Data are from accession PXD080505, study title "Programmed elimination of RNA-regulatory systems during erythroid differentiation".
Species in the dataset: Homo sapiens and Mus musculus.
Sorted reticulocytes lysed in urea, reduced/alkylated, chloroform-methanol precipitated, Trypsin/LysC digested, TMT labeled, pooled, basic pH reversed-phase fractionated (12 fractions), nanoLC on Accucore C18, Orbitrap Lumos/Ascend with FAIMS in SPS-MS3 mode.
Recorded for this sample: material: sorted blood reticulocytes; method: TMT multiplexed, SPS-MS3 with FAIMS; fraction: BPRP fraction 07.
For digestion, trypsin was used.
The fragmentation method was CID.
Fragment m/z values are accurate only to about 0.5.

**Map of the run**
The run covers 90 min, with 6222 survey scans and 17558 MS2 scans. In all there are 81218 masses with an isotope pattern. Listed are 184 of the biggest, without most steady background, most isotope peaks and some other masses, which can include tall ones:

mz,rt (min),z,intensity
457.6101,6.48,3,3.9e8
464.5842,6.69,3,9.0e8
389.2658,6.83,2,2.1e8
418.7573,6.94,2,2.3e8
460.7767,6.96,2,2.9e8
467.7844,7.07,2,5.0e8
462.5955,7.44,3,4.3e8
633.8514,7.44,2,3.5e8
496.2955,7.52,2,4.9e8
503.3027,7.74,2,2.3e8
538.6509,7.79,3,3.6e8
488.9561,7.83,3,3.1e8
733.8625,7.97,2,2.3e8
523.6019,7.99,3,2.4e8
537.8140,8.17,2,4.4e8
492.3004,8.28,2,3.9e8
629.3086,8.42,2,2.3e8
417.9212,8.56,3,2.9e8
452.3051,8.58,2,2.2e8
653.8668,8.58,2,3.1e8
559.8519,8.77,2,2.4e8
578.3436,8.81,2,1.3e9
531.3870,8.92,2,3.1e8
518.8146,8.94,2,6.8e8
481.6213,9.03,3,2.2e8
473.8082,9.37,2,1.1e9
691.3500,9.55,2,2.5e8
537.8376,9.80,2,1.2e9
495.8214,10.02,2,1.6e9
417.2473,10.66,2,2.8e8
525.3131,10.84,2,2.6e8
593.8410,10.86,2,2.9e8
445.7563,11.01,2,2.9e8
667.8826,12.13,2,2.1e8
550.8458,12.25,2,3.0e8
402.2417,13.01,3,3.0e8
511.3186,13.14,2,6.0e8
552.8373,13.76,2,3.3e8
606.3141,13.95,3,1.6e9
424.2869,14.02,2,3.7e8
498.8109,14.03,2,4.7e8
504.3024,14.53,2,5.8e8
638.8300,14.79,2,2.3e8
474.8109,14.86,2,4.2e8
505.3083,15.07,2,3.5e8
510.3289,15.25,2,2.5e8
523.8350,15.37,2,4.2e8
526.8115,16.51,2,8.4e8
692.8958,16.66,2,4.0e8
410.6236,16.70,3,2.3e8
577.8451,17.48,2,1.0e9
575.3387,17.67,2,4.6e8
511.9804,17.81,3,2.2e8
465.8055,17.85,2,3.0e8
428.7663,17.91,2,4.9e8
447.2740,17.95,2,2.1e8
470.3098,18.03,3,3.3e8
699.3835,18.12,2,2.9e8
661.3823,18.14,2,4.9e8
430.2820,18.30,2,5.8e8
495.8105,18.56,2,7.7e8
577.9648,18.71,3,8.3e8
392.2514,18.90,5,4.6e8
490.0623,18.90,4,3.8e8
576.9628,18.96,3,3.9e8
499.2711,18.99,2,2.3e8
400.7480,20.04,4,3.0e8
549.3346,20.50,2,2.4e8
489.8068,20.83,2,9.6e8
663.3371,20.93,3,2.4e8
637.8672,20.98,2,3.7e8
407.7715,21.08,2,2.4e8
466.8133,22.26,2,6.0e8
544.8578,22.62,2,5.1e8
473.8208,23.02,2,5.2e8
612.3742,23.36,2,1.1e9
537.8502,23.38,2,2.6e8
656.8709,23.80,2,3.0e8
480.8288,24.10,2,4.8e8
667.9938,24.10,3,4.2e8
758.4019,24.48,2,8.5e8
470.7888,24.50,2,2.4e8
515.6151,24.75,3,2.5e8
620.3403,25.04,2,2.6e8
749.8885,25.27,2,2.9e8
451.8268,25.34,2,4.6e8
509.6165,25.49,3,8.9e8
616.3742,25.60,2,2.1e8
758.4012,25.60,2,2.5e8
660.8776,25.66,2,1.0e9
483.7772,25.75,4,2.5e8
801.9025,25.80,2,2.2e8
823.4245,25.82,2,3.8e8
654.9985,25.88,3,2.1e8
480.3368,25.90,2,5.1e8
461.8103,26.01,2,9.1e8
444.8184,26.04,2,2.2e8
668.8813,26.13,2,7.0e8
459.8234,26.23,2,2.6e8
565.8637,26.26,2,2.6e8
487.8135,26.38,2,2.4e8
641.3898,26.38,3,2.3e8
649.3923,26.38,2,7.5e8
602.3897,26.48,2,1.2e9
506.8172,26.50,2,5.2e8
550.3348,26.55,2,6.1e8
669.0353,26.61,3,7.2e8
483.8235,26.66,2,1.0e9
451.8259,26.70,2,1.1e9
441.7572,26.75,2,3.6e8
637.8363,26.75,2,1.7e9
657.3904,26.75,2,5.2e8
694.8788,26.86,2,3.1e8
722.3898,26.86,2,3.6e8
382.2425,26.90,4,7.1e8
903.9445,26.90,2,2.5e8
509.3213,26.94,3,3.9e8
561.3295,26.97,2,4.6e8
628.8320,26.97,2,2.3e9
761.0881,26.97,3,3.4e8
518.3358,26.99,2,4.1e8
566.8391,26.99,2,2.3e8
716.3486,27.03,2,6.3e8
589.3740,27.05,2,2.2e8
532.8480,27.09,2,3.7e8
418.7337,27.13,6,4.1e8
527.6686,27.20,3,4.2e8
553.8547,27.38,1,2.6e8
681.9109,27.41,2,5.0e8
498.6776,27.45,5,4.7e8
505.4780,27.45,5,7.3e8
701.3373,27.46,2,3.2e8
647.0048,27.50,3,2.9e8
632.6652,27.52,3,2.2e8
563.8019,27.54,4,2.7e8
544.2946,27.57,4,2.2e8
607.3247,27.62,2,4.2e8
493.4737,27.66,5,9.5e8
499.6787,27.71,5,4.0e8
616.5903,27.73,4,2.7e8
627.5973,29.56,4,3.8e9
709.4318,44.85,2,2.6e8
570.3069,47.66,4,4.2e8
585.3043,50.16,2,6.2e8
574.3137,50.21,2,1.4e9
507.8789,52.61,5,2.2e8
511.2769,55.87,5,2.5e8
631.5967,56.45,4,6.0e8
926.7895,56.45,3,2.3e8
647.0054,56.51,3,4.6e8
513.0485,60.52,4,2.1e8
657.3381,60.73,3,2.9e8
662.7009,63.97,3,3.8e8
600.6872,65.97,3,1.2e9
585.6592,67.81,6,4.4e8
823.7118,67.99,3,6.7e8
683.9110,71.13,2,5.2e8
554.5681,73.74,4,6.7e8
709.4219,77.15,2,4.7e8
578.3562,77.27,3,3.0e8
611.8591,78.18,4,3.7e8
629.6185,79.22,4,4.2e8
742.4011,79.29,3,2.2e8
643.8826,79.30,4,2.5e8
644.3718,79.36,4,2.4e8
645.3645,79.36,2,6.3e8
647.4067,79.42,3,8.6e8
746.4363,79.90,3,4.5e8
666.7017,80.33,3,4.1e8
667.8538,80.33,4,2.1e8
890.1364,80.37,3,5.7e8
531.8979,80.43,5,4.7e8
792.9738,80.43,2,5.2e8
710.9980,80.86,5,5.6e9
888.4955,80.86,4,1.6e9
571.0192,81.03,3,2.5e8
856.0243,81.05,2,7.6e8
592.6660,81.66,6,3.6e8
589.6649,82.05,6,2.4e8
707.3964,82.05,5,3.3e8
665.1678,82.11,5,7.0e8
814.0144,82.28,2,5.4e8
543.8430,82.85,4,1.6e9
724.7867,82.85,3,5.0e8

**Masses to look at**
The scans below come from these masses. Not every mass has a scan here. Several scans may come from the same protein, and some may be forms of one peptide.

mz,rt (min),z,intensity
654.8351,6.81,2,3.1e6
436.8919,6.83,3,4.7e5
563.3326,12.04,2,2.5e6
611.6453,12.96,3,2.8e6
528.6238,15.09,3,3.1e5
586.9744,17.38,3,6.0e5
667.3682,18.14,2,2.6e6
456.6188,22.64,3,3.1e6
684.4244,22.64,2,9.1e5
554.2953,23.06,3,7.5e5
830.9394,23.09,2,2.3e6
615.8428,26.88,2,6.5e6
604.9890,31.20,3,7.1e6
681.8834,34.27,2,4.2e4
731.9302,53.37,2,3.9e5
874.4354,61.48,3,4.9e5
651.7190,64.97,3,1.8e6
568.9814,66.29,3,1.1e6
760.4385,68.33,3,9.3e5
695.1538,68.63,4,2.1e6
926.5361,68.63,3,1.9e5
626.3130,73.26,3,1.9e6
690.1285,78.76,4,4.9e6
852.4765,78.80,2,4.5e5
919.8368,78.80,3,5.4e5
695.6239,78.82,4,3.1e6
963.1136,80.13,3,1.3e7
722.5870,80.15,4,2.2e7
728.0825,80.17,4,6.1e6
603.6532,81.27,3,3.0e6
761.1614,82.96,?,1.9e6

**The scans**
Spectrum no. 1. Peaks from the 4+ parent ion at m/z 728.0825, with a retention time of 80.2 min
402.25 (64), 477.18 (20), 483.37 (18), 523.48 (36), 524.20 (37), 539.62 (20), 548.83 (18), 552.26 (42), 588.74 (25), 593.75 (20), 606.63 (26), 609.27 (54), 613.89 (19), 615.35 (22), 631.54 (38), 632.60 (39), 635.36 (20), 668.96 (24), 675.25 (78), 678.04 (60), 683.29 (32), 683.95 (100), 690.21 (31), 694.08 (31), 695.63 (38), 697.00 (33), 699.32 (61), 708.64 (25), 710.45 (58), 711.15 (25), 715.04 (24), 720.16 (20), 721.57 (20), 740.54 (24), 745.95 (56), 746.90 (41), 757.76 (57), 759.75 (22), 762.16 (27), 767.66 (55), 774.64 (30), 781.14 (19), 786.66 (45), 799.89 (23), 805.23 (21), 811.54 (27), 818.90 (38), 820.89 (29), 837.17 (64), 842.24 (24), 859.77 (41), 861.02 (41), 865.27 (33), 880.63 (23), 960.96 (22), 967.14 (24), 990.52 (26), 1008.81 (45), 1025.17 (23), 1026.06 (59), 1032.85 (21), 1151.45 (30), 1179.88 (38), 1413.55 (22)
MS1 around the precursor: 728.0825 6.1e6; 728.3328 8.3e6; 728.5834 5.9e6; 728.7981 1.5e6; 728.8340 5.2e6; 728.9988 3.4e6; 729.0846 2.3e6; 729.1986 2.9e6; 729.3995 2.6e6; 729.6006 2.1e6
Peptide call: [+229.1629]-ANHGPGMAMNWPQFEEWSADLNR with a sodium ion in place of a proton (+21.982 Da) (unlocalised)
Est. probability: 0.90
From: Protein kinase C and casein kinase substrate in neurons protein 2 (Pacsin2, Q9WVE8)
Fragment annotation: 675.25 [y6] | 402.25 [y3] | 699.32 [b11²⁺] | 757.76 [y12²⁺] | 609.27 [b4] | 1008.81 [y16²⁺] | 552.26 [b3] | 1179.88 [y20²⁺] | 524.20 [a3] | 1151.45 [y19²⁺] | 811.54 [b13²⁺] | 990.52 [y8] | 708.64 [y11²⁺] | 1025.17 [b16²⁺] | 483.37 [b8²⁺] | 548.83 [b9²⁺]

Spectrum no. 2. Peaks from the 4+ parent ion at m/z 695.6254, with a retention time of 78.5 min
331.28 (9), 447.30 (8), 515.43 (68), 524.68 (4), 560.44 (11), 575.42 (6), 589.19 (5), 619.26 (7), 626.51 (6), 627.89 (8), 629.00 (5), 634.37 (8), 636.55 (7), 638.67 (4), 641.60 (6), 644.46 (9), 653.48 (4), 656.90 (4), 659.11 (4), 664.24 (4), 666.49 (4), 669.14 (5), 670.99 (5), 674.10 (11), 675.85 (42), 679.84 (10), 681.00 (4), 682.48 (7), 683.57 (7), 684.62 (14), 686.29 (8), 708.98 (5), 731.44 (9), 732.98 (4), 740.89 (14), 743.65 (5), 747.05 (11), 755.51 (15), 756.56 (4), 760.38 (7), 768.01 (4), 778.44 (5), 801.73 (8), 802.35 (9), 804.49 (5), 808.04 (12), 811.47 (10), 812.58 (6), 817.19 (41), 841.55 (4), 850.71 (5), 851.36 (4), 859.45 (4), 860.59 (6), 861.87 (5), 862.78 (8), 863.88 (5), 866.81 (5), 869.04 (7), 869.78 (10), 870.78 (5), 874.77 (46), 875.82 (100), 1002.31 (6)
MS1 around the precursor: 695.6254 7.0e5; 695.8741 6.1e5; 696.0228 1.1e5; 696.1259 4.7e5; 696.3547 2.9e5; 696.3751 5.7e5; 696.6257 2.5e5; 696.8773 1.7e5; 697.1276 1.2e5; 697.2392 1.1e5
Peptide call: [+229.1629]-TPVVEGLTEGEEEELRAELAK[+229.1629] and a sodium ion in place of a proton (+21.982 Da), position not fixed by the fragments
Est. probability: 0.90
From: Tumor protein D54 (Tpd52l2, Q9CYZ2)
Fragment annotation: 875.82 [b14²⁺] | 515.43 [y7²⁺] | 675.85 [y16³⁺] | 817.19 [y20³⁺] | 755.51 [b5] | 747.05 [b12²⁺] | 560.44 [y3] | 811.47 [b13²⁺] | 802.35 [y12²⁺ or b13-H2O²⁺] | 644.46 [y9²⁺] | 331.28 [b1] | 447.30 [y2] | 760.38 [y5] | 626.51 [b4] | 708.98 [y10²⁺] | 756.56 [b5 isotope]

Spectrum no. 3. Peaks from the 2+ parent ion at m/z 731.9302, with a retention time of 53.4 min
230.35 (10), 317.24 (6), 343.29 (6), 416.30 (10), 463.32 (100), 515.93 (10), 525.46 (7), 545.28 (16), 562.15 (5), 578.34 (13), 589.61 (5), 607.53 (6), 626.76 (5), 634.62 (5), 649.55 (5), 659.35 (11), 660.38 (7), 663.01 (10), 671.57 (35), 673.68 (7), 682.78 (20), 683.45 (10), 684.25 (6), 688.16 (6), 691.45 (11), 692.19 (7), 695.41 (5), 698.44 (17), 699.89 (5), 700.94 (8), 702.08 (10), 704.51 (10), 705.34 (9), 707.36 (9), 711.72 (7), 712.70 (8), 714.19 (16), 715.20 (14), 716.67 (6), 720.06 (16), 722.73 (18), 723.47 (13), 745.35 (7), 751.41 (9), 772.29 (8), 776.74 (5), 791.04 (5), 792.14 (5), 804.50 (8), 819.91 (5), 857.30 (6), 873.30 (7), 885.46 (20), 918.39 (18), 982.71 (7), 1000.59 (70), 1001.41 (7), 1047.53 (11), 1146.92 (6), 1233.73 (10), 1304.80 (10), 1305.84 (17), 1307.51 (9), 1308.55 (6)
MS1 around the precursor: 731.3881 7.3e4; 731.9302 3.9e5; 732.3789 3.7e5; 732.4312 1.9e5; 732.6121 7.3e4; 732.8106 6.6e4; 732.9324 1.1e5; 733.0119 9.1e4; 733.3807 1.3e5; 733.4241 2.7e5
Peptide call: [+229.1629]-SVENLLDSK[+229.1629]
Est. probability: 0.99
From: Ubiquitin carboxyl-terminal hydrolase 8 (Usp8, Q80U87)
Fragment annotation: 463.32 [y2] | 1000.59 [b7] | 885.46 [b6] | 722.73 [p-H2O²⁺] | 545.28 [b3] | 578.34 [y3] | 1047.53 [y7] | 691.45 [y4] | 659.35 [b4] | 416.30 [b2] | 772.29 [b5] | 804.50 [y5] | 1001.41 [b7 isotope] | 317.24 [b1]

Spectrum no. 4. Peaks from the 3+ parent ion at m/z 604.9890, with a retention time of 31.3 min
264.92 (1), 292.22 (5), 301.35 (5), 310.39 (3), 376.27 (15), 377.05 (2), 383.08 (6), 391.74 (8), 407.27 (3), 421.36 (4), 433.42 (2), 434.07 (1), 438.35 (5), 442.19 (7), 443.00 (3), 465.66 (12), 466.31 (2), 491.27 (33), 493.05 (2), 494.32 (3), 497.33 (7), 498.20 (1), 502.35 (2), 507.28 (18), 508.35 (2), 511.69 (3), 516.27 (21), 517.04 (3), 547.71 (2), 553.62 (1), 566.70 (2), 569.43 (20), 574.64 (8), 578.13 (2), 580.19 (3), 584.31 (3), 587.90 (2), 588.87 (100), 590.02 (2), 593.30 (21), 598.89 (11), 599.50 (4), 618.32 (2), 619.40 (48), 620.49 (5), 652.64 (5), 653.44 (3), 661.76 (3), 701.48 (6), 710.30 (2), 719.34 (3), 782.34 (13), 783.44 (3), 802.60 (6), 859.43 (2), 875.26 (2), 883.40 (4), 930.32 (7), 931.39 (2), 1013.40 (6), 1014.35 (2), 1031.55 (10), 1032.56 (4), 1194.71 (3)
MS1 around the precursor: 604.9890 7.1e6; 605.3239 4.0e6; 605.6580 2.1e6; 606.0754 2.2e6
Peptide call: [+229.1629]-VADWTGATYQDK[+229.1629]
Est. probability: 0.99
From: Eukaryotic translation initiation factor 3 subunit D (Eif3d, O70194)
Fragment annotation: 588.87 [b9-H2O²⁺] | 619.40 [y3] | 491.27 [y2] | 516.27 [b8²⁺] | 507.28 [b8-H2O²⁺] | 376.27 [y1] | 782.34 [y4] | 465.66 [b7²⁺] | 598.89 [p-H2O³⁺] | 1031.55 [b8] | 391.74 [y4²⁺] | 930.32 [b7] | 442.19 [y5²⁺] | 802.60 [b5] | 701.48 [b4] | 620.49 [y3 isotope] | 1032.56 [b8 isotope] | 883.40 [y5] | 421.36 [b6-H2O²⁺] | 719.34 [b11²⁺] | 783.44 [y4 isotope] | 310.39 [y3²⁺] | 1194.71 [b9] | 859.43 [b6] | 931.39 [b7 isotope]

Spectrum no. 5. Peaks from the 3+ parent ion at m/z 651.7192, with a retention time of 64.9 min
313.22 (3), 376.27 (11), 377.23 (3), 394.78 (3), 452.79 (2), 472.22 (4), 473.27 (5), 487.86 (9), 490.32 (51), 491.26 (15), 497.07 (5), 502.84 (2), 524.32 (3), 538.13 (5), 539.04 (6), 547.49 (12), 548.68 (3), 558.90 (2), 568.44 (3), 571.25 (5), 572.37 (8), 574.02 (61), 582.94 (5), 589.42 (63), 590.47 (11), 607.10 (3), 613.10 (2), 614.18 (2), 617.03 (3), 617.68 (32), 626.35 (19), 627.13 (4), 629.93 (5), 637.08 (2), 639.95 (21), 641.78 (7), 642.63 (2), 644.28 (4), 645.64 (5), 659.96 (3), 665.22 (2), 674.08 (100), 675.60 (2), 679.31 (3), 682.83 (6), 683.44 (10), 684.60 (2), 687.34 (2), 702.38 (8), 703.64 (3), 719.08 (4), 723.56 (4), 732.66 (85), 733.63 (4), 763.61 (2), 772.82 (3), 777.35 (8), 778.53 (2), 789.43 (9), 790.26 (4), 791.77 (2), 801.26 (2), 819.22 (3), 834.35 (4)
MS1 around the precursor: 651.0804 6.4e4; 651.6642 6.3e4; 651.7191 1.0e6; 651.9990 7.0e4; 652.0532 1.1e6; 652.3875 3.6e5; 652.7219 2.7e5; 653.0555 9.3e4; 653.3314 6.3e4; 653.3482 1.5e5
Peptide call: [+229.1629]-SVYVVGSATASLVNK[+229.1629]
Est. probability: 0.99
From: Uroporphyrinogen-III synthase (Uros, P51163)
Fragment annotation: 674.08 [b12-H2O²⁺] | 732.66 [b13²⁺] | 589.42 [y3] | 574.02 [b10-H2O²⁺] | 490.32 [y2] | 626.35 [b11²⁺] | 491.26 [y2 isotope] | 547.49 [b9²⁺] | 376.27 [y1] | 590.47 [y3 isotope] | 487.86 [b8-H2O²⁺] | 789.43 [y5] | 702.38 [y4] | 777.35 [b5] | 790.26 [y5 isotope] | 377.23 [y1 isotope] | 778.53 [b5 isotope]

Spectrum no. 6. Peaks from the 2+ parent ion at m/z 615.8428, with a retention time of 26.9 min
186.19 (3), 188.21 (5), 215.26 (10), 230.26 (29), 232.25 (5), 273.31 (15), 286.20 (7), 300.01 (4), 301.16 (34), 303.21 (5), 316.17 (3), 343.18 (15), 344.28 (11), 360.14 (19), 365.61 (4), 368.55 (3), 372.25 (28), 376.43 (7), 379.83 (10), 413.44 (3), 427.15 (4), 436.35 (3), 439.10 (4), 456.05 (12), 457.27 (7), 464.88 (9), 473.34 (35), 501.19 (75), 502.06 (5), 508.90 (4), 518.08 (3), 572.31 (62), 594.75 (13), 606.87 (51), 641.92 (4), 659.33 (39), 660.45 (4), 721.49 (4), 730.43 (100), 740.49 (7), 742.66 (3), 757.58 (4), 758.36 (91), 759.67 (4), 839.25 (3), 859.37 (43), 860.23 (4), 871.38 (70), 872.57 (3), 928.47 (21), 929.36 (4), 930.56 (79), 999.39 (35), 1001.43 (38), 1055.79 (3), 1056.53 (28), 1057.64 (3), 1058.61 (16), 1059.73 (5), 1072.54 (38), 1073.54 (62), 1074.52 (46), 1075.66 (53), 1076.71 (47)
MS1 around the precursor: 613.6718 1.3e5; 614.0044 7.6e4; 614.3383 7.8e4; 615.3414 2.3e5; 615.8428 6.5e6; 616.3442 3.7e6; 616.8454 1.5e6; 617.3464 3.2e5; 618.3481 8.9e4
Peptide call: [+229.1629]-AAEAWLGAGR
Est. probability: 0.99
From: SH3 domain and tetratricopeptide repeat-containing protein 2 (Sh3tc2, Q80VA5)
Fragment annotation: 730.43 [y7] | 758.36 [b5] | 930.56 [y9] | 501.19 [b3] | 871.38 [b6] | 572.31 [b4] | 606.87 [p-H2O²⁺] | 859.37 [y8] | 659.33 [y6] | 473.34 [y5] | 999.39 [b8] | 301.16 [b1] | 1056.53 [b9] | 372.25 [b2] | 928.47 [b7] | 360.14 [y4] | 343.18 [y4-NH3] | 273.31 [a1] | 286.20 [y3-NH3] | 740.49 [b5-H2O] | 303.21 [y3] | 502.06 [b3 isotope] | 929.36 [b7 isotope] | 860.23 [y8 isotope] | 660.45 [y6 isotope] | 1057.64 [b9 isotope] | 872.57 [b6 isotope]

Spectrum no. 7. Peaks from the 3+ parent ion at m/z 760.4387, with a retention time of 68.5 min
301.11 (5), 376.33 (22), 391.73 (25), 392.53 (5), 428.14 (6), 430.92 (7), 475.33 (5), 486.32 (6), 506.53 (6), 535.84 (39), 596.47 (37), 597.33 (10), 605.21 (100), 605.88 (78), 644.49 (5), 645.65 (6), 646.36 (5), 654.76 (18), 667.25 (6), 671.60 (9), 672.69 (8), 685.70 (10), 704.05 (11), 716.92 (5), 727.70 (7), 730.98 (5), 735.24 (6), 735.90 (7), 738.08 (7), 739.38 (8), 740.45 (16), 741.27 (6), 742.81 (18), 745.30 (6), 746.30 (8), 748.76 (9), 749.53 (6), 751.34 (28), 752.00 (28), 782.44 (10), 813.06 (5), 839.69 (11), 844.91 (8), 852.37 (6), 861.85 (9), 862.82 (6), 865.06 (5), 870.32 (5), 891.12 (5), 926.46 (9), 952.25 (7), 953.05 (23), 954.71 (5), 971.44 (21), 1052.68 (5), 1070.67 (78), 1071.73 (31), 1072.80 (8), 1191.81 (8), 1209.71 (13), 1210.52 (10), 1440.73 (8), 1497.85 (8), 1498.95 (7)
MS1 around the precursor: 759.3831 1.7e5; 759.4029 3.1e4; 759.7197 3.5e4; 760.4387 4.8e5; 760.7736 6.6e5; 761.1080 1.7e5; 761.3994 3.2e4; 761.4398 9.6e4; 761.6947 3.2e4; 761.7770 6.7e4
Peptide call: [+229.1629]-TLNIN[+0.9840]GQVPTGDGPPLVK[+229.1629]
Est. probability: 0.80
Next best: [+229.1629]-TLN[+0.9840]INGQVPTGDGPPLVK[+229.1629] (confidence 0.10)
The doubt is over which residue is modified.
From: Protein 4.1 (Epb41, P48193)
Fragment annotation, taking the likeliest candidate: 605.21 [y10²⁺] | 1070.67 [b8] | 535.84 [b8²⁺] | 596.47 [y10-H2O²⁺] | 1071.73 [b8 isotope] | 391.73 [y5²⁺] | 376.33 [y1] | 971.44 [b7] | 654.76 [y11²⁺ or b11-H2O²⁺] | 740.45 [b13-H2O²⁺] | 1209.71 [y10] | 839.69 [y6] | 782.44 [y5] | 685.70 [y4] | 1210.52 [y10 isotope] | 671.60 [b4] | 861.85 [y15²⁺] | 1497.85 [b13] | 1191.81 [y10-H2O] | 1440.73 [b12] | 1498.95 [b13 isotope] | 506.53 [y8²⁺] | 1052.68 [b8-H2O] | 475.33 [y2] | 954.71 [y7]

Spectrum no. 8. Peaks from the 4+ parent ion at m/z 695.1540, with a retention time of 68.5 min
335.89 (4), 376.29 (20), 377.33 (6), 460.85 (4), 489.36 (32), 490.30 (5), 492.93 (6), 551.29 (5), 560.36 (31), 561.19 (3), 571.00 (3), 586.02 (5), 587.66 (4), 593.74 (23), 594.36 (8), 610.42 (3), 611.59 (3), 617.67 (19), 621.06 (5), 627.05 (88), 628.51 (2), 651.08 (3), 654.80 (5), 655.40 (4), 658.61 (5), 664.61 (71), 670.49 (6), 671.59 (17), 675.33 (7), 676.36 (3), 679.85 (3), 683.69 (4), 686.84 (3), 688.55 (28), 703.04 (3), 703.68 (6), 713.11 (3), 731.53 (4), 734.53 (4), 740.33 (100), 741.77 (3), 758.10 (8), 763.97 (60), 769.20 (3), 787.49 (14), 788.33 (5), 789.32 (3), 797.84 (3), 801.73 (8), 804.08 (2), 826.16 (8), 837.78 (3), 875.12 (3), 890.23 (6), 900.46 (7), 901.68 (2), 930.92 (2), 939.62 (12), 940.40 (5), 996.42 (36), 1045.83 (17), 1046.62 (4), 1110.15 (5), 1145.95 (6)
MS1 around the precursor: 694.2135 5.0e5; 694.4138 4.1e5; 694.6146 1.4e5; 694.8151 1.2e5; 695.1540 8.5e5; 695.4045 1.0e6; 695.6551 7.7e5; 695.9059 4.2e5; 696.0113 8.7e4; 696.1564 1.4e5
Peptide call: [+229.1629]-RIVITGDADIDHDQVLVQAIK[+229.1629]
Est. probability: 0.99
From: Protein 4.1 (Epb41, P48193)
Fragment annotation: 740.33 [b18³⁺] | 627.05 [b15³⁺] | 664.61 [b16³⁺] | 763.97 [b19³⁺] | 996.42 [b16²⁺] | 489.36 [y2] | 560.36 [y3] | 688.55 [y4] | 593.74 [b14³⁺] | 376.29 [y1] | 1045.83 [b17²⁺] | 787.49 [y5] | 939.62 [b15²⁺] | 801.73 [b20³⁺] | 377.33 [y1 isotope] | 490.30 [y2 isotope] | 788.33 [y5 isotope] | 561.19 [y3 isotope]

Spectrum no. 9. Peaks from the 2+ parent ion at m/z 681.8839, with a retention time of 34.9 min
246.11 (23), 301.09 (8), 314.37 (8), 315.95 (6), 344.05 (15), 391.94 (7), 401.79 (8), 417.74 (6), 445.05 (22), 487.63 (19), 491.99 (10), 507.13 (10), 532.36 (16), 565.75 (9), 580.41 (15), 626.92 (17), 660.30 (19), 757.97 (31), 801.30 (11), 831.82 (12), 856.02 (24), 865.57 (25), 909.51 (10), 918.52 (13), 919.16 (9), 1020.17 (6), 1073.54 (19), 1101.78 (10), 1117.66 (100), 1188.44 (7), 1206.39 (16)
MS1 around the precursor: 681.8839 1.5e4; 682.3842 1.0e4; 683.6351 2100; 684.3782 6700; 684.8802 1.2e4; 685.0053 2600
Peptide call: [+229.1629]-NTSLIIMDAR
Est. probability: 0.99
From: Ubiquitin carboxyl-terminal hydrolase 8 (Usp8, Q80U87)
Fragment annotation: 1117.66 [b8] | 246.11 [y2] | 445.05 [b2] | 532.36 [b3] | 344.05 [b1 or y3-NH3] | 918.52 [y8] | 491.99 [y4] | 1188.44 [b9] | 315.95 [a1]

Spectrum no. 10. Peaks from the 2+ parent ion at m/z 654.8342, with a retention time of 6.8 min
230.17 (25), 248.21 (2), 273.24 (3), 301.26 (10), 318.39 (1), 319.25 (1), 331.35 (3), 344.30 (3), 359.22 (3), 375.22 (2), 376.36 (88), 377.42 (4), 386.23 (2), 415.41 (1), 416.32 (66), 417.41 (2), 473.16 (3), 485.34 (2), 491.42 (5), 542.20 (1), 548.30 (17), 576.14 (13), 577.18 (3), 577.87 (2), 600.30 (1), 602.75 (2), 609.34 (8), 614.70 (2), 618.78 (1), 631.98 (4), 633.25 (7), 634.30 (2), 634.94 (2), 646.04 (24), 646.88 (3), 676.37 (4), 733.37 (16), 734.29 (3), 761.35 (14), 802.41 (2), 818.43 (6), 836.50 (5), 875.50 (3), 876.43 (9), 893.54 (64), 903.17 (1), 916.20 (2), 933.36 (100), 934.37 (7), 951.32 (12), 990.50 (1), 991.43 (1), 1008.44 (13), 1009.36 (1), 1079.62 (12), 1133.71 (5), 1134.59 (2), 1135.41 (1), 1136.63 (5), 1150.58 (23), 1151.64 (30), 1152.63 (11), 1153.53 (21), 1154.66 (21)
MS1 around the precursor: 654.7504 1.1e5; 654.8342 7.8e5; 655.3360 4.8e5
Peptide call: [+229.1629]-ADC[+57.0215]GQGDK[+229.1629]
Est. probability: 0.99
From: tRNA (guanine(6)-N(2))-methyltransferase THUMP3 (Thumpd3, P97770)
Fragment annotation: 933.36 [b7] | 376.36 [y1] | 416.32 [b2] | 893.54 [y6] | 646.04 [p-H2O²⁺] | 548.30 [y3 or a3] | 733.37 [y5] | 761.35 [b5] | 576.14 [b3] | 1008.44 [y7] | 301.26 [b1] | 876.43 [y6-NH3] | 633.25 [b4] | 934.37 [b7 isotope] | 818.43 [b6] | 491.42 [y2] | 676.37 [y4] | 377.42 [y1 isotope] | 273.24 [a1] | 359.22 [y1-NH3] | 875.50 [y6-H2O] | 734.29 [y5 isotope] | 577.18 [b3 isotope] | 473.16 [y2-H2O] | 634.30 [b4 isotope] | 417.41 [b2 isotope] | 1009.36 [y7 isotope]

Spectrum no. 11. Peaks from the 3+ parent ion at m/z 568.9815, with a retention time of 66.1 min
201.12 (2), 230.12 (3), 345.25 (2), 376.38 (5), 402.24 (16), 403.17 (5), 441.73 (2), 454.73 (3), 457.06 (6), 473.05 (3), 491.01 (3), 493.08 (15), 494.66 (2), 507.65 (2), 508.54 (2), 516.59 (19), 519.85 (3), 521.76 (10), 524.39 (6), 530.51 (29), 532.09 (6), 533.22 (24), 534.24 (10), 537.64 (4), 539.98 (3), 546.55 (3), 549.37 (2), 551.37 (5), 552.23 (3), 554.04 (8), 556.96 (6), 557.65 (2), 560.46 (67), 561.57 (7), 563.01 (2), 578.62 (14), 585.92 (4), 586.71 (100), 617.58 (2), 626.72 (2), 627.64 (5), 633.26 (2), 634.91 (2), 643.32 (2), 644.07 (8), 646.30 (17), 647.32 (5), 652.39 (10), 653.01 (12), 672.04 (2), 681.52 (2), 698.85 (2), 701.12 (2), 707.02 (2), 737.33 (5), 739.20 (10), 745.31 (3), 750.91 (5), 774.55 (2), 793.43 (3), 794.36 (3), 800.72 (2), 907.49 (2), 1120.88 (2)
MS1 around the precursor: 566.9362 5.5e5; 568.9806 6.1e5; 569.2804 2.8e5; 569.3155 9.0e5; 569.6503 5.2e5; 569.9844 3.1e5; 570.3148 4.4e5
Peptide call: DIK[+229.1629]PDNFLMGIGR
Est. probability: 0.99
From: Casein kinase I isoform alpha (Csnk1a1, Q8BK63)
Fragment annotation: 586.71 [b8²⁺] | 560.46 [y10²⁺] | 530.51 [b7²⁺] | 533.22 [y5] | 646.30 [y6] | 402.24 [y4] | 493.08 [y11³⁺] | 578.62 [b8-NH3²⁺] | 739.20 [y11²⁺] | 521.76 [b7-NH3²⁺ or b7-H2O²⁺] | 534.24 [y5 isotope] | 652.39 [b9²⁺] | 647.32 [y6 isotope] | 403.17 [y4 isotope] | 737.33 [b11²⁺] | 793.43 [y7] | 907.49 [y8] | 345.25 [y3]

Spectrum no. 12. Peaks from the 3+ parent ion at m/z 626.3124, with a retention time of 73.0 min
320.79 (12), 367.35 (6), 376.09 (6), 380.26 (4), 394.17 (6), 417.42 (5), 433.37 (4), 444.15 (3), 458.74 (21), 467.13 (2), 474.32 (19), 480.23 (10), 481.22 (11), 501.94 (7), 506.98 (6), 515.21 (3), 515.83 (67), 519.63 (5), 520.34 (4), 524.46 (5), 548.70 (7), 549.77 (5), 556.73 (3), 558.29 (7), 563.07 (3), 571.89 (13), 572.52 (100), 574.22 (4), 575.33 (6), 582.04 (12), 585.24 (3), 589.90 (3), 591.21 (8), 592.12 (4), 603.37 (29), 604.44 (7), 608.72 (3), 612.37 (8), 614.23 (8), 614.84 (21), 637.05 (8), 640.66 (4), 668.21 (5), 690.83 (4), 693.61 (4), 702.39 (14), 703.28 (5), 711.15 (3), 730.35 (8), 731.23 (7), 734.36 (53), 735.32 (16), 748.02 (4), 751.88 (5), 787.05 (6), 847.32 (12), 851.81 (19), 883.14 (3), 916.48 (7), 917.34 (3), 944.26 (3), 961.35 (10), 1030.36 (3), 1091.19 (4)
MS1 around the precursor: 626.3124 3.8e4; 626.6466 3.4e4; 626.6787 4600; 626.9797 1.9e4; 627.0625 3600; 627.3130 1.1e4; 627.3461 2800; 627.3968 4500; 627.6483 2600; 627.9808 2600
Peptide call: [+229.1629]-HLC[+57.0215]FENLMEGIER
Est. probability: 0.99
From: Exportin-7 (Xpo7, Q9EPK7)
Fragment annotation: 572.52 [b7²⁺] | 515.83 [b6²⁺] | 734.36 [y6] | 603.37 [y5] | 458.74 [b5²⁺] | 474.32 [y4] | 851.81 [b12²⁺] | 735.32 [y6 isotope] | 702.39 [b9²⁺] | 847.32 [y7] | 320.79 [b3²⁺] | 481.22 [y8²⁺] | 480.23 [b2] | 961.35 [y8] | 612.37 [a3] | 604.44 [y5 isotope] | 916.48 [b5] | 367.35 [b1] | 1030.36 [b6] | 585.24 [y5-H2O] | 917.34 [b5 isotope]

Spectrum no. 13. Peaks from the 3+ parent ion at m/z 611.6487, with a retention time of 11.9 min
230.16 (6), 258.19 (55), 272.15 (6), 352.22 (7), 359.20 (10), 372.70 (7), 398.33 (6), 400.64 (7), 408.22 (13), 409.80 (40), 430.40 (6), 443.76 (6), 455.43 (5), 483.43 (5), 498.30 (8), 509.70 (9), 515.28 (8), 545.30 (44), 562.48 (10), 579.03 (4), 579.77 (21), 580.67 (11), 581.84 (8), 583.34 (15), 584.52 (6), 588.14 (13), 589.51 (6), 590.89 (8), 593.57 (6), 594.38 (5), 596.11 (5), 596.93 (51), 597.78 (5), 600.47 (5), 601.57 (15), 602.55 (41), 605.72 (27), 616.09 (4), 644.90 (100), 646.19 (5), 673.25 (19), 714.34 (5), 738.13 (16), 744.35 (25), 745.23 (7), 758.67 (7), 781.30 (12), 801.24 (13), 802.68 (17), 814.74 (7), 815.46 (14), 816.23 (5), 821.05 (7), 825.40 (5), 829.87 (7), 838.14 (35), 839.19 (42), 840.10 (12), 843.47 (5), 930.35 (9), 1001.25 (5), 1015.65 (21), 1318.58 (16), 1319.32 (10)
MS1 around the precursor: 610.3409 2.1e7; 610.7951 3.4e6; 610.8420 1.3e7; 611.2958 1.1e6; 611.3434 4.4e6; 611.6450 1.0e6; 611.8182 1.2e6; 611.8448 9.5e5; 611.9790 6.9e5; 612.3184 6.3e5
Peptide call: [+229.1629]-SLDGAAAAESTDRSPR
Est. probability: 0.99
From: Protein 4.1 (Epb41, P48193)
Fragment annotation: 644.90 [y13²⁺] | 258.19 [y4²⁺] | 545.30 [b3 or y10²⁺] | 602.55 [b11²⁺] | 409.80 [y7²⁺] | 605.72 [p-H2O³⁺] | 744.35 [b6] | 1015.65 [b9] | 673.25 [b5] | 738.13 [b13²⁺] | 1318.58 [b12] | 815.46 [b7] | 408.22 [b7²⁺] | 781.30 [b14²⁺] | 359.20 [y3] | 509.70 [y9²⁺] | 515.28 [y4] | 498.30 [y4-NH3] | 829.87 [b15²⁺] | 745.23 [b6 isotope] | 821.05 [b15-H2O²⁺] | 272.15 [y2] | 443.76 [b8²⁺] | 714.34 [y6-NH3]

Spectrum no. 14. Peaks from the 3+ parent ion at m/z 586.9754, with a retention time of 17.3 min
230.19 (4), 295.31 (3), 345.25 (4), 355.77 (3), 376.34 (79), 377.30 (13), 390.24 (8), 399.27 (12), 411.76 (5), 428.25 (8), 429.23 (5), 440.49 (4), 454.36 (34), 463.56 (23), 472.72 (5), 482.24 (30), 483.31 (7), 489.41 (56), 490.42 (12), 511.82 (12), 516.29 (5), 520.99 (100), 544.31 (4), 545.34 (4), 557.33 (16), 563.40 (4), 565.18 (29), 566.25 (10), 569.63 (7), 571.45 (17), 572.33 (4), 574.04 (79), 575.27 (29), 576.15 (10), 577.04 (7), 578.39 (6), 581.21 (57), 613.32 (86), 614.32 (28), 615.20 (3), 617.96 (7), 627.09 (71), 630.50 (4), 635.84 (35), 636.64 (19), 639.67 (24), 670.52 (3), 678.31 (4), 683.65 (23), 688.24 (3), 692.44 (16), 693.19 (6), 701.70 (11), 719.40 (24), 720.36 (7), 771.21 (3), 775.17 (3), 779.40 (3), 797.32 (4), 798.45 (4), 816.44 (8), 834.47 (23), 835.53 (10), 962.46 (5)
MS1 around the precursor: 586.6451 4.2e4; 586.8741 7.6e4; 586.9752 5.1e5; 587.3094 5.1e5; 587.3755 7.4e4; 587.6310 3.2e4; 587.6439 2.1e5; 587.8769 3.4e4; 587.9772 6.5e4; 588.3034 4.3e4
Peptide call: [+229.1629]-DHMPSQDETLK[+229.1629]
Est. probability: 0.99
From: PAS domain-containing serine/threonine-protein kinase (Pask, Q8CEE6)
Fragment annotation: 520.99 [b7²⁺] | 613.32 [b3] | 376.34 [y1] | 574.04 [y8²⁺] | 581.21 [p-H2O³⁺] | 489.41 [y2] | 635.84 [b9²⁺] | 454.36 [a2 or b6-H2O²⁺] | 482.24 [b2] | 614.32 [b3 isotope] | 719.40 [y4] | 639.67 [y9²⁺] | 834.47 [y5] | 463.56 [b6²⁺] | 692.44 [b10²⁺ or b4-H2O] | 377.30 [y1 isotope] | 511.82 [b7-H2O²⁺] | 490.42 [y2 isotope] | 399.27 [b5²⁺] | 835.53 [y5 isotope] | 390.24 [b5-H2O²⁺] | 816.44 [y5-H2O] | 720.36 [y4 isotope] | 483.31 [b2 isotope] | 962.46 [y6] | 797.32 [b5] | 345.25 [b1] | 355.77 [b4²⁺] | 779.40 [b5-H2O]

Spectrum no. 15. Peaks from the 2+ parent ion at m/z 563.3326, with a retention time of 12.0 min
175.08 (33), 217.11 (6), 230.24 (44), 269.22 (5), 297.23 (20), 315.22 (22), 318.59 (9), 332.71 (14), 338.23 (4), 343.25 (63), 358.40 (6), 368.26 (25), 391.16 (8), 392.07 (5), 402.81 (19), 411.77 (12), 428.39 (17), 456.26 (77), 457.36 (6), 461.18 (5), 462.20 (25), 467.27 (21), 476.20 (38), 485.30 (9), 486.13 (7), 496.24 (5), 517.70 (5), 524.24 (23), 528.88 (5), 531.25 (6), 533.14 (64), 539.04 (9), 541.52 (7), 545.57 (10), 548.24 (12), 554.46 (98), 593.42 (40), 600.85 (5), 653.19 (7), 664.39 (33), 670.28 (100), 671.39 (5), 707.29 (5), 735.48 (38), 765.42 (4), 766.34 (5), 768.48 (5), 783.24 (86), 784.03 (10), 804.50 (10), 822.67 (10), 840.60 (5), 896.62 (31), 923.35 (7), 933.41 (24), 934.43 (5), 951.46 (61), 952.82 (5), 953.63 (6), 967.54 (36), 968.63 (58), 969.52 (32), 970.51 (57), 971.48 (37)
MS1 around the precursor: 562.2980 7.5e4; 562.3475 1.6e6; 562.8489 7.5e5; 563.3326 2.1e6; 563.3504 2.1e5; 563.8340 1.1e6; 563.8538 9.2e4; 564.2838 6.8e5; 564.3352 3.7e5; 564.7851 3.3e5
Peptide call: [+229.1629]-LIHAASER
Est. probability: 0.99
From: Ubiquitin-associated domain-containing protein 1 (Ubac1, Q8VDI7)
Fragment annotation: 670.28 [y6] | 554.46 [p-H2O²⁺] | 783.24 [y7] | 456.26 [b2] | 533.14 [y5] | 343.25 [b1] | 951.46 [b7] | 593.42 [b3] | 735.48 [b5] | 476.20 [b7²⁺] | 175.08 [y1] | 664.39 [b4] | 462.20 [y4] | 368.26 [b5²⁺] | 933.41 [b7-H2O] | 315.22 [a1] | 428.39 [a2] | 332.71 [b4²⁺] | 411.77 [b6²⁺] | 804.50 [b6-H2O] | 391.16 [y3] | 653.19 [y6-NH3] | 457.36 [b2 isotope] | 671.39 [y6 isotope] | 766.34 [y7-NH3] | 934.43 [b7-H2O isotope] | 765.42 [y7-H2O]

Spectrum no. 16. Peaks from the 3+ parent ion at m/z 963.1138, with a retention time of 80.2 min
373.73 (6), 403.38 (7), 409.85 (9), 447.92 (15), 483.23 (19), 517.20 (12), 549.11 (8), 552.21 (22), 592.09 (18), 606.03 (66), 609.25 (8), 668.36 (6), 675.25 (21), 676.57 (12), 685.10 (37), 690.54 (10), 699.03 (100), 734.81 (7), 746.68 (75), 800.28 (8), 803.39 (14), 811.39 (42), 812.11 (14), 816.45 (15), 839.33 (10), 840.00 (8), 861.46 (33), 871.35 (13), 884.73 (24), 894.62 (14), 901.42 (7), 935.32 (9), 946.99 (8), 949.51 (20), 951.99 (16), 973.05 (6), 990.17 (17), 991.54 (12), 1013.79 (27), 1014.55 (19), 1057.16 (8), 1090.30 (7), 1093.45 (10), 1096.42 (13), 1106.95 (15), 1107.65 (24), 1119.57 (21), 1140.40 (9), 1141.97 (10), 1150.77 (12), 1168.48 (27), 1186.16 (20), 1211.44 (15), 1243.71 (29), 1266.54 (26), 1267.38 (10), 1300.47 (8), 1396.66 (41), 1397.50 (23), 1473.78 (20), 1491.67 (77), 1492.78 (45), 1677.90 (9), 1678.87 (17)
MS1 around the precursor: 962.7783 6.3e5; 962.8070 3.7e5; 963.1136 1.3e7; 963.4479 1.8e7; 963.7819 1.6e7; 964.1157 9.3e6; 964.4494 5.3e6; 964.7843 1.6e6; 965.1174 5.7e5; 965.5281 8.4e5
Relative to scan 1, the neutral mass is about 21.98 Da lighter. Recurring here: scan 1's b3, b4, b8²⁺, b9²⁺, b11²⁺, b13²⁺ and y6. Moved by the same mass, divided by the ion's charge: that scan's b16²⁺ to 1013.79, y12²⁺ to 746.68, y19²⁺ to 1140.40, y20²⁺ to 1168.48.
Peptide call: [+229.1629]-ANHGPGMAMNWPQFEEWSADLNR
Est. probability: 0.99
From: Protein kinase C and casein kinase substrate in neurons protein 2 (Pacsin2, Q9WVE8)
Fragment annotation: 699.03 [b11²⁺] | 1491.67 [y12] | 746.68 [y12²⁺] | 606.03 [b10²⁺] | 1492.78 [y12 isotope] | 811.39 [b13²⁺] | 1396.66 [b11] | 861.46 [y7] | 1243.71 [b20²⁺] | 1013.79 [b16²⁺] | 1168.48 [y20²⁺] | 1266.54 [y10] | 884.73 [b14²⁺] | 1397.50 [b11 isotope] | 552.21 [b3] | 675.25 [y6] | 1119.57 [y9] | 1186.16 [b19²⁺] | 949.51 [b15²⁺] | 483.23 [b8²⁺] | 1106.95 [b17²⁺] | 447.92 [b7²⁺] | 894.62 [b7] | 1096.42 [b9] | 517.20 [y4] | 1150.77 [b18²⁺] | 839.33 [y13²⁺] | 1267.38 [y10 isotope] | 1677.90 [y13] | 1140.40 [y19²⁺] | 549.11 [b9²⁺] | 1300.47 [b21²⁺] | 609.25 [b4]

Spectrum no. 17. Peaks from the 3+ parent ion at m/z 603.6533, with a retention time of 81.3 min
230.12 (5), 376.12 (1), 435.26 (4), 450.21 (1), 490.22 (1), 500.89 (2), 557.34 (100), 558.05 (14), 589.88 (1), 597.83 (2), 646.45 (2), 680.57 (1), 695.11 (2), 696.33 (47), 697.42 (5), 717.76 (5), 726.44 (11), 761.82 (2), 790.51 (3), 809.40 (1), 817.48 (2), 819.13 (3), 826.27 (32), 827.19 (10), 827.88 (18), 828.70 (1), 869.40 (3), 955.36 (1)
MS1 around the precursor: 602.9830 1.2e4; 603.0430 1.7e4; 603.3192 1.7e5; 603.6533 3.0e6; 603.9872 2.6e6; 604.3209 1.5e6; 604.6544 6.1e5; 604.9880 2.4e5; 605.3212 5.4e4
Peptide call: no reliable match

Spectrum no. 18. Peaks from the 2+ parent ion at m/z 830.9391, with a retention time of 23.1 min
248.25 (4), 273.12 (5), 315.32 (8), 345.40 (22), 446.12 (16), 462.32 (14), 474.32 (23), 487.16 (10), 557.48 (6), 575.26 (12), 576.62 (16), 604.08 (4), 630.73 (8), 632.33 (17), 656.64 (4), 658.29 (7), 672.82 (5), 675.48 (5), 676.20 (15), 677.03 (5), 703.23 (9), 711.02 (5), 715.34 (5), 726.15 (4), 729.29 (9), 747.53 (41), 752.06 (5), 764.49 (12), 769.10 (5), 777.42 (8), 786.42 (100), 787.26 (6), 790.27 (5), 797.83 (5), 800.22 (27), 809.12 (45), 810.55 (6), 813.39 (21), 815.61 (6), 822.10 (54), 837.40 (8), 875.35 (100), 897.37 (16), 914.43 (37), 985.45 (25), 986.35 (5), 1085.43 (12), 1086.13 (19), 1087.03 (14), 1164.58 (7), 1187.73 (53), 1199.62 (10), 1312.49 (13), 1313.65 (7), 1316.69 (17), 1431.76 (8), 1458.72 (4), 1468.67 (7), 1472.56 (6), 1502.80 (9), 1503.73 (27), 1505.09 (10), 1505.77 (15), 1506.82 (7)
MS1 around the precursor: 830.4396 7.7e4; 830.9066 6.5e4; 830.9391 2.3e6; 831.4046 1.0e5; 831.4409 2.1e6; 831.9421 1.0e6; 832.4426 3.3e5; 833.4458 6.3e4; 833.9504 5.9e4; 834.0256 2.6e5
Peptide call: [+229.1629]-DETTAQPLNLSSR
Est. probability: 0.99
From: Transcription factor SOX-6 (Sox6, P40645)
Fragment annotation: 786.42 [y7] | 875.35 [b6] | 822.10 [p-H2O²⁺] | 1187.73 [y11] | 747.53 [b5] | 914.43 [y8] | 985.45 [y9] | 474.32 [b2] | 345.40 [y6²⁺ or b1] | 1316.69 [y12] | 897.37 [y8-NH3] | 446.12 [a2] | 676.20 [b4] | 462.32 [y4] | 1312.49 [b10] | 1085.43 [b8] | 575.26 [b3] | 1199.62 [b9] | 729.29 [b5-H2O] | 658.29 [b4-H2O] | 1313.65 [b10 isotope] | 1468.67 [b12-H2O] | 787.26 [y7 isotope] | 986.35 [y9 isotope] | 677.03 [b4 isotope] | 1458.72 [a12]

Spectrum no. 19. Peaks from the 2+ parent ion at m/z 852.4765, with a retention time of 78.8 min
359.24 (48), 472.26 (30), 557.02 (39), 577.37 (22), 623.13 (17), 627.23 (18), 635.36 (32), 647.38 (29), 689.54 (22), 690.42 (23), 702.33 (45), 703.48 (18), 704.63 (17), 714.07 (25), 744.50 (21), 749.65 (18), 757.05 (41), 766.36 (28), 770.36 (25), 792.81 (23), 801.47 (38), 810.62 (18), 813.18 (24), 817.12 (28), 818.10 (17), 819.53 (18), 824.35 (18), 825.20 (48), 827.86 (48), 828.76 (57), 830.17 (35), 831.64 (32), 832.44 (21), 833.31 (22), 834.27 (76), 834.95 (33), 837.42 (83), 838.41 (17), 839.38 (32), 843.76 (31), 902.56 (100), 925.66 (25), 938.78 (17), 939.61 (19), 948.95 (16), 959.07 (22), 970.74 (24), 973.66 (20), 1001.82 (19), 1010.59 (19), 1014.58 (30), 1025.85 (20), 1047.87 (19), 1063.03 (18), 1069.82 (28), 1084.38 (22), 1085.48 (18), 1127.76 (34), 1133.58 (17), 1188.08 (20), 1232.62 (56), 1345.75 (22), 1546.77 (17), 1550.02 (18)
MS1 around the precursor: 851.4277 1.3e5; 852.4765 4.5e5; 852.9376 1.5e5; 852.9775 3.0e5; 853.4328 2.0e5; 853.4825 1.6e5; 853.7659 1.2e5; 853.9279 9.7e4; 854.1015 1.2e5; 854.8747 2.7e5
Peptide call: [+229.1629]-EIYMTFLSNK[+229.1629]
Est. probability: 0.99
From: Regulator of G-protein signaling 10 (Rgs10, Q9CQE5)
Fragment annotation: 837.42 [y5] | 1232.62 [y8] | 359.24 [b1] | 635.36 [b3] | 843.76 [p-H2O²⁺] | 1014.58 [b6] | 472.26 [b2] | 766.36 [b4] | 690.42 [y4] | 577.37 [y3] | 1345.75 [y9] | 819.53 [y5-H2O] | 838.41 [y5 isotope]

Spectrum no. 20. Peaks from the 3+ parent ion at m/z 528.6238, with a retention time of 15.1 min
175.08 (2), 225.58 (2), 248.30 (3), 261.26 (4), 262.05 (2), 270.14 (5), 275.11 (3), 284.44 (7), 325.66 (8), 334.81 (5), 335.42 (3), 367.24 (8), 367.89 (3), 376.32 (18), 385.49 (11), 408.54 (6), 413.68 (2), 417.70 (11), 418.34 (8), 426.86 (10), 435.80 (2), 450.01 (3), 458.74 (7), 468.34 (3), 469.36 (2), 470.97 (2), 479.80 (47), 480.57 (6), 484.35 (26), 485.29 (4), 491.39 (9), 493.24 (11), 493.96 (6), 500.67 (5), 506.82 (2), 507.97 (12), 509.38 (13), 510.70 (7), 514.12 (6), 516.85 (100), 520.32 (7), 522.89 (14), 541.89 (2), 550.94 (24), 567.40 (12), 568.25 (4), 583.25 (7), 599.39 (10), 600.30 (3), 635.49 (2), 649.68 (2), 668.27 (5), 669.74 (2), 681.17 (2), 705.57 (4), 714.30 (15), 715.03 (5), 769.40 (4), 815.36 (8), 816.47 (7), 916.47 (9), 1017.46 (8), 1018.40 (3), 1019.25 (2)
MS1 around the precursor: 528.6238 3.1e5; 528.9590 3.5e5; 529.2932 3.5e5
Peptide call: [+229.1629]-HTVTTTDDPVIR
Est. probability: 0.99
From: Eukaryotic translation initiation factor 3 subunit D (Eif3d, O70194)
Fragment annotation: 484.35 [y4] | 550.94 [b8²⁺] | 376.32 [b5-H2O²⁺] | 714.30 [y6] | 522.89 [p-H2O³⁺] | 509.38 [y9²⁺] | 567.40 [b3] | 493.24 [b7²⁺] | 385.49 [b5²⁺] | 599.39 [y5] | 426.86 [b6-H2O²⁺] | 916.47 [y8] | 815.36 [y7] | 367.24 [b1] | 1017.46 [y9] | 458.74 [y8²⁺] | 334.81 [b4²⁺] | 568.25 [b3 isotope] | 705.57 [b11²⁺] | 769.40 [b5] | 485.29 [y4 isotope] | 468.34 [b2] | 1018.40 [y9 isotope] | 175.08 [y1] | 435.80 [b6²⁺]

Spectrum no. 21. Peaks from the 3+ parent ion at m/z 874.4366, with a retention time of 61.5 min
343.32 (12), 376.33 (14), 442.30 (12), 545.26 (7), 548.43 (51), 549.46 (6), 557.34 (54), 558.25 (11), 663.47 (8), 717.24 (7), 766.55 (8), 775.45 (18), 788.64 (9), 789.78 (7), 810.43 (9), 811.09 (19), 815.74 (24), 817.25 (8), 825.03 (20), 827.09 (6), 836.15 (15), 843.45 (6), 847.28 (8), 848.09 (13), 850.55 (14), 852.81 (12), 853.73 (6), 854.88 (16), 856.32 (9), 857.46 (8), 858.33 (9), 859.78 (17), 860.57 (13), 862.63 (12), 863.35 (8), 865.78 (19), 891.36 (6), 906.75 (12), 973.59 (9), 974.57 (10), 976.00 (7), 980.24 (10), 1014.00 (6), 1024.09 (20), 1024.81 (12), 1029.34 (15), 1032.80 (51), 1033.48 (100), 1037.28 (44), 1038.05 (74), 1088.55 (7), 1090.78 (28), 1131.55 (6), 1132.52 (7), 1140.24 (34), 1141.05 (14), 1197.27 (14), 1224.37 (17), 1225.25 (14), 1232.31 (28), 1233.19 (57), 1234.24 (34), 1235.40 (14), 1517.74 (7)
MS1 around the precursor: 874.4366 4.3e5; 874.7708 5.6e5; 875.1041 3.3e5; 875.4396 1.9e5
Peptide call: not identified

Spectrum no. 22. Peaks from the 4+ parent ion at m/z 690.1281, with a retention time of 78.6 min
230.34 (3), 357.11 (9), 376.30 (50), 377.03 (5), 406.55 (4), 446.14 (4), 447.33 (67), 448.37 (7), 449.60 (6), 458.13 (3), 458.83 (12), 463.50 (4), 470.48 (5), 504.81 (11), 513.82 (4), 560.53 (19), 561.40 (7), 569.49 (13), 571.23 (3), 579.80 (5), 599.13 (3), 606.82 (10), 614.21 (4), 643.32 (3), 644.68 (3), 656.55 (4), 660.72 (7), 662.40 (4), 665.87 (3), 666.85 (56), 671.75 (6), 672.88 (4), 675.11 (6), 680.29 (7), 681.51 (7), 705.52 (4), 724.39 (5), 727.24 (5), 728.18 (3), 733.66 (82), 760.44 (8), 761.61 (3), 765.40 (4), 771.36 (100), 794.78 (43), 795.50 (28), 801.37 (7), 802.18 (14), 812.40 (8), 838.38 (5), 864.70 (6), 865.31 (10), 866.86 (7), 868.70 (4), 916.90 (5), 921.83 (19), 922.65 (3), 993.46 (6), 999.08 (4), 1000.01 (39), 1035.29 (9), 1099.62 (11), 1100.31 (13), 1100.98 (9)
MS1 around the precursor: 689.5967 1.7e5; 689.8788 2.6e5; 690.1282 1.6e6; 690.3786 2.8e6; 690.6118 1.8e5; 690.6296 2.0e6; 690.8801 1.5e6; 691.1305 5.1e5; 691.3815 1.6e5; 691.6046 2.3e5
Compared with scan 2, this peptide measures about 21.99 Da lighter. The peaks in common include scan 2's y2, y3 and y5. Moved by the same mass, divided by the ion's charge: that scan's b14²⁺ to 865.31.
Peptide call: [+229.1629]-TPVVEGLTEGEEEELRAELAK[+229.1629]
Est. probability: 0.99
From: Tumor protein D54 (Tpd52l2, Q9CYZ2)
Fragment annotation: 447.33 [y2] | 376.30 [y1] | 1000.01 [b16²⁺] | 921.83 [b15²⁺] | 560.53 [y3] | 802.18 [y12²⁺] | 458.83 [y6²⁺] | 1099.62 [b18²⁺] | 865.31 [b14²⁺] | 606.82 [b10²⁺] | 1035.29 [b17²⁺] | 812.40 [b6] | 760.44 [y5] | 448.37 [y2 isotope] | 561.40 [y3 isotope] | 761.61 [y5 isotope]

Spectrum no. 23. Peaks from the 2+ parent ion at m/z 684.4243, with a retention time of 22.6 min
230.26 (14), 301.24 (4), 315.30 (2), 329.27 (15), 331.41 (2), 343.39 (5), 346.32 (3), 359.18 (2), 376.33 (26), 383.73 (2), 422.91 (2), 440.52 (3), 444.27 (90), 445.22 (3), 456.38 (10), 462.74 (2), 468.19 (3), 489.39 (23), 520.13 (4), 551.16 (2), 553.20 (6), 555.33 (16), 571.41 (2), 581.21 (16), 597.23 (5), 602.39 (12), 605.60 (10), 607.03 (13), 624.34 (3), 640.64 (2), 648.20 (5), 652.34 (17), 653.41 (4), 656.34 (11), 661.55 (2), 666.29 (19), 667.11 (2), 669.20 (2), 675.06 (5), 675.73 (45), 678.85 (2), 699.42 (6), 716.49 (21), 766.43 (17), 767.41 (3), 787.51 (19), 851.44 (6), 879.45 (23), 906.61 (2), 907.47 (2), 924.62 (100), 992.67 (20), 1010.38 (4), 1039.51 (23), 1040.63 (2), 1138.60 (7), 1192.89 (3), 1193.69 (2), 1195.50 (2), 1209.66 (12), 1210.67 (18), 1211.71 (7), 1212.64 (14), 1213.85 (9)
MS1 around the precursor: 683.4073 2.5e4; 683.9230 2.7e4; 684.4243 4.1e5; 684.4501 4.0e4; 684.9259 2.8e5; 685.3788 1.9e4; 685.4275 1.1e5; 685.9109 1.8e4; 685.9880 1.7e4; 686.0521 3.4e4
Peptide call: [+229.1629]-VDHANIIK[+229.1629]
Est. probability: 0.99
From: PAS domain-containing serine/threonine-protein kinase (Pask, Q8CEE6)
Fragment annotation: 924.62 [y6] | 444.27 [b2] | 675.73 [p-H2O²⁺] | 376.33 [y1] | 879.45 [b6] | 1039.51 [y7] | 489.39 [y2] | 716.49 [y4] | 992.67 [b7] | 787.51 [y5] | 652.34 [b4] | 766.43 [b5] | 581.21 [b3] | 329.27 [b1] | 602.39 [y3] | 553.20 [a3] | 699.42 [y4-NH3] | 851.44 [a6] | 301.24 [a1] | 653.41 [b4 isotope] | 624.34 [a4] | 767.41 [b5 isotope] | 445.22 [b2 isotope] | 383.73 [b5²⁺] | 1040.63 [y7 isotope] | 907.47 [y6-NH3] | 906.61 [y6-H2O] | 462.74 [y6²⁺]

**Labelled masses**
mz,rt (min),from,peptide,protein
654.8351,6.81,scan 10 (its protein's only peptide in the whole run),[+229.1629]-ADC[+57.0215]GQGDK[+229.1629],Thumpd3 (rests on one peptide)
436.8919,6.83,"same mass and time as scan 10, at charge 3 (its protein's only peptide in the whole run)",[+229.1629]-ADC[+57.0215]GQGDK[+229.1629],Thumpd3 (rests on one peptide)
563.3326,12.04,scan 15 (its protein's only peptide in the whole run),[+229.1629]-LIHAASER,Ubac1 (rests on one peptide)
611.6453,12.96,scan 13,[+229.1629]-SLDGAAAAESTDRSPR,Epb41
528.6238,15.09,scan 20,[+229.1629]-HTVTTTDDPVIR,Eif3d
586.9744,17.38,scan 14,[+229.1629]-DHMPSQDETLK[+229.1629],Pask
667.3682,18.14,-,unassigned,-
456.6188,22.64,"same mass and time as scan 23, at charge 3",[+229.1629]-VDHANIIK[+229.1629],Pask
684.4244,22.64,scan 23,[+229.1629]-VDHANIIK[+229.1629],Pask
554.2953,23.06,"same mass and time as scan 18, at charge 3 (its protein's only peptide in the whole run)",[+229.1629]-DETTAQPLNLSSR,Sox6 (rests on one peptide)
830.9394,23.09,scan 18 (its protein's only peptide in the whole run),[+229.1629]-DETTAQPLNLSSR,Sox6 (rests on one peptide)
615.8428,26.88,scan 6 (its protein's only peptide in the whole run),[+229.1629]-AAEAWLGAGR,Sh3tc2 (rests on one peptide)
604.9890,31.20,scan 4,[+229.1629]-VADWTGATYQDK[+229.1629],Eif3d
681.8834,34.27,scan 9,[+229.1629]-NTSLIIMDAR,Usp8
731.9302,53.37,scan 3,[+229.1629]-SVENLLDSK[+229.1629],Usp8
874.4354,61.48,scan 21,unassigned,-
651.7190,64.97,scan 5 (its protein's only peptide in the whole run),[+229.1629]-SVYVVGSATASLVNK[+229.1629],Uros (rests on one peptide)
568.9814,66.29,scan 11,DIK[+229.1629]PDNFLMGIGR,Csnk1a1
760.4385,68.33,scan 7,[+229.1629]-TLNIN[+0.9840]GQVPTGDGPPLVK[+229.1629] (site uncertain),Epb41
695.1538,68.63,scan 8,[+229.1629]-RIVITGDADIDHDQVLVQAIK[+229.1629],Epb41
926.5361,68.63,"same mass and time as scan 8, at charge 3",[+229.1629]-RIVITGDADIDHDQVLVQAIK[+229.1629],Epb41
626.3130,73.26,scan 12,[+229.1629]-HLC[+57.0215]FENLMEGIER,Xpo7
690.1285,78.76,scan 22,[+229.1629]-TPVVEGLTEGEEEELRAELAK[+229.1629],Tpd52l2
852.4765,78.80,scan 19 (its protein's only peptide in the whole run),[+229.1629]-EIYMTFLSNK[+229.1629],Rgs10 (rests on one peptide)
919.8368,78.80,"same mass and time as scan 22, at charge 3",[+229.1629]-TPVVEGLTEGEEEELRAELAK[+229.1629],Tpd52l2
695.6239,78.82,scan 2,[+229.1629]-TPVVEGLTEGEEEELRAELAK[+229.1629] with a sodium ion in place of a proton (+21.982 Da) (unlocalised),Tpd52l2
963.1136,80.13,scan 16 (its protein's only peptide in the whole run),[+229.1629]-ANHGPGMAMNWPQFEEWSADLNR,Pacsin2 (rests on one peptide)
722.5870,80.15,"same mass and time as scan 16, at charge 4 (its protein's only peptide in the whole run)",[+229.1629]-ANHGPGMAMNWPQFEEWSADLNR,Pacsin2 (rests on one peptide)
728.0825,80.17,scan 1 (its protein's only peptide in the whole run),[+229.1629]-ANHGPGMAMNWPQFEEWSADLNR + a sodium ion in place of a proton (+21.982 Da) (site open),Pacsin2 (rests on one peptide)
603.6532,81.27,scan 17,unassigned,-
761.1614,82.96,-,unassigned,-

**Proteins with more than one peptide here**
- Scans 3 and 9: 2 peptides of Ubiquitin carboxyl-terminal hydrolase 8 (Usp8, Q80U87). These scans cover residues 153-161 and 196-205 of its 1080 residues.
- Scans 4 and 20: 2 peptides of Eukaryotic translation initiation factor 3 subunit D (Eif3d, O70194). These scans cover residues 42-53 and 225-236 of its 548 residues.
- Scans 7, 8 and 13: 3 peptides of Protein 4.1 (Epb41, P48193). These scans cover residues 543-558, 710-727 and 813-833 of its 858 residues.
- Scans 14 and 23: 2 peptides of PAS domain-containing serine/threonine-protein kinase (Pask, Q8CEE6). These scans cover residues 444-454 and 1119-1126 of its 1383 residues.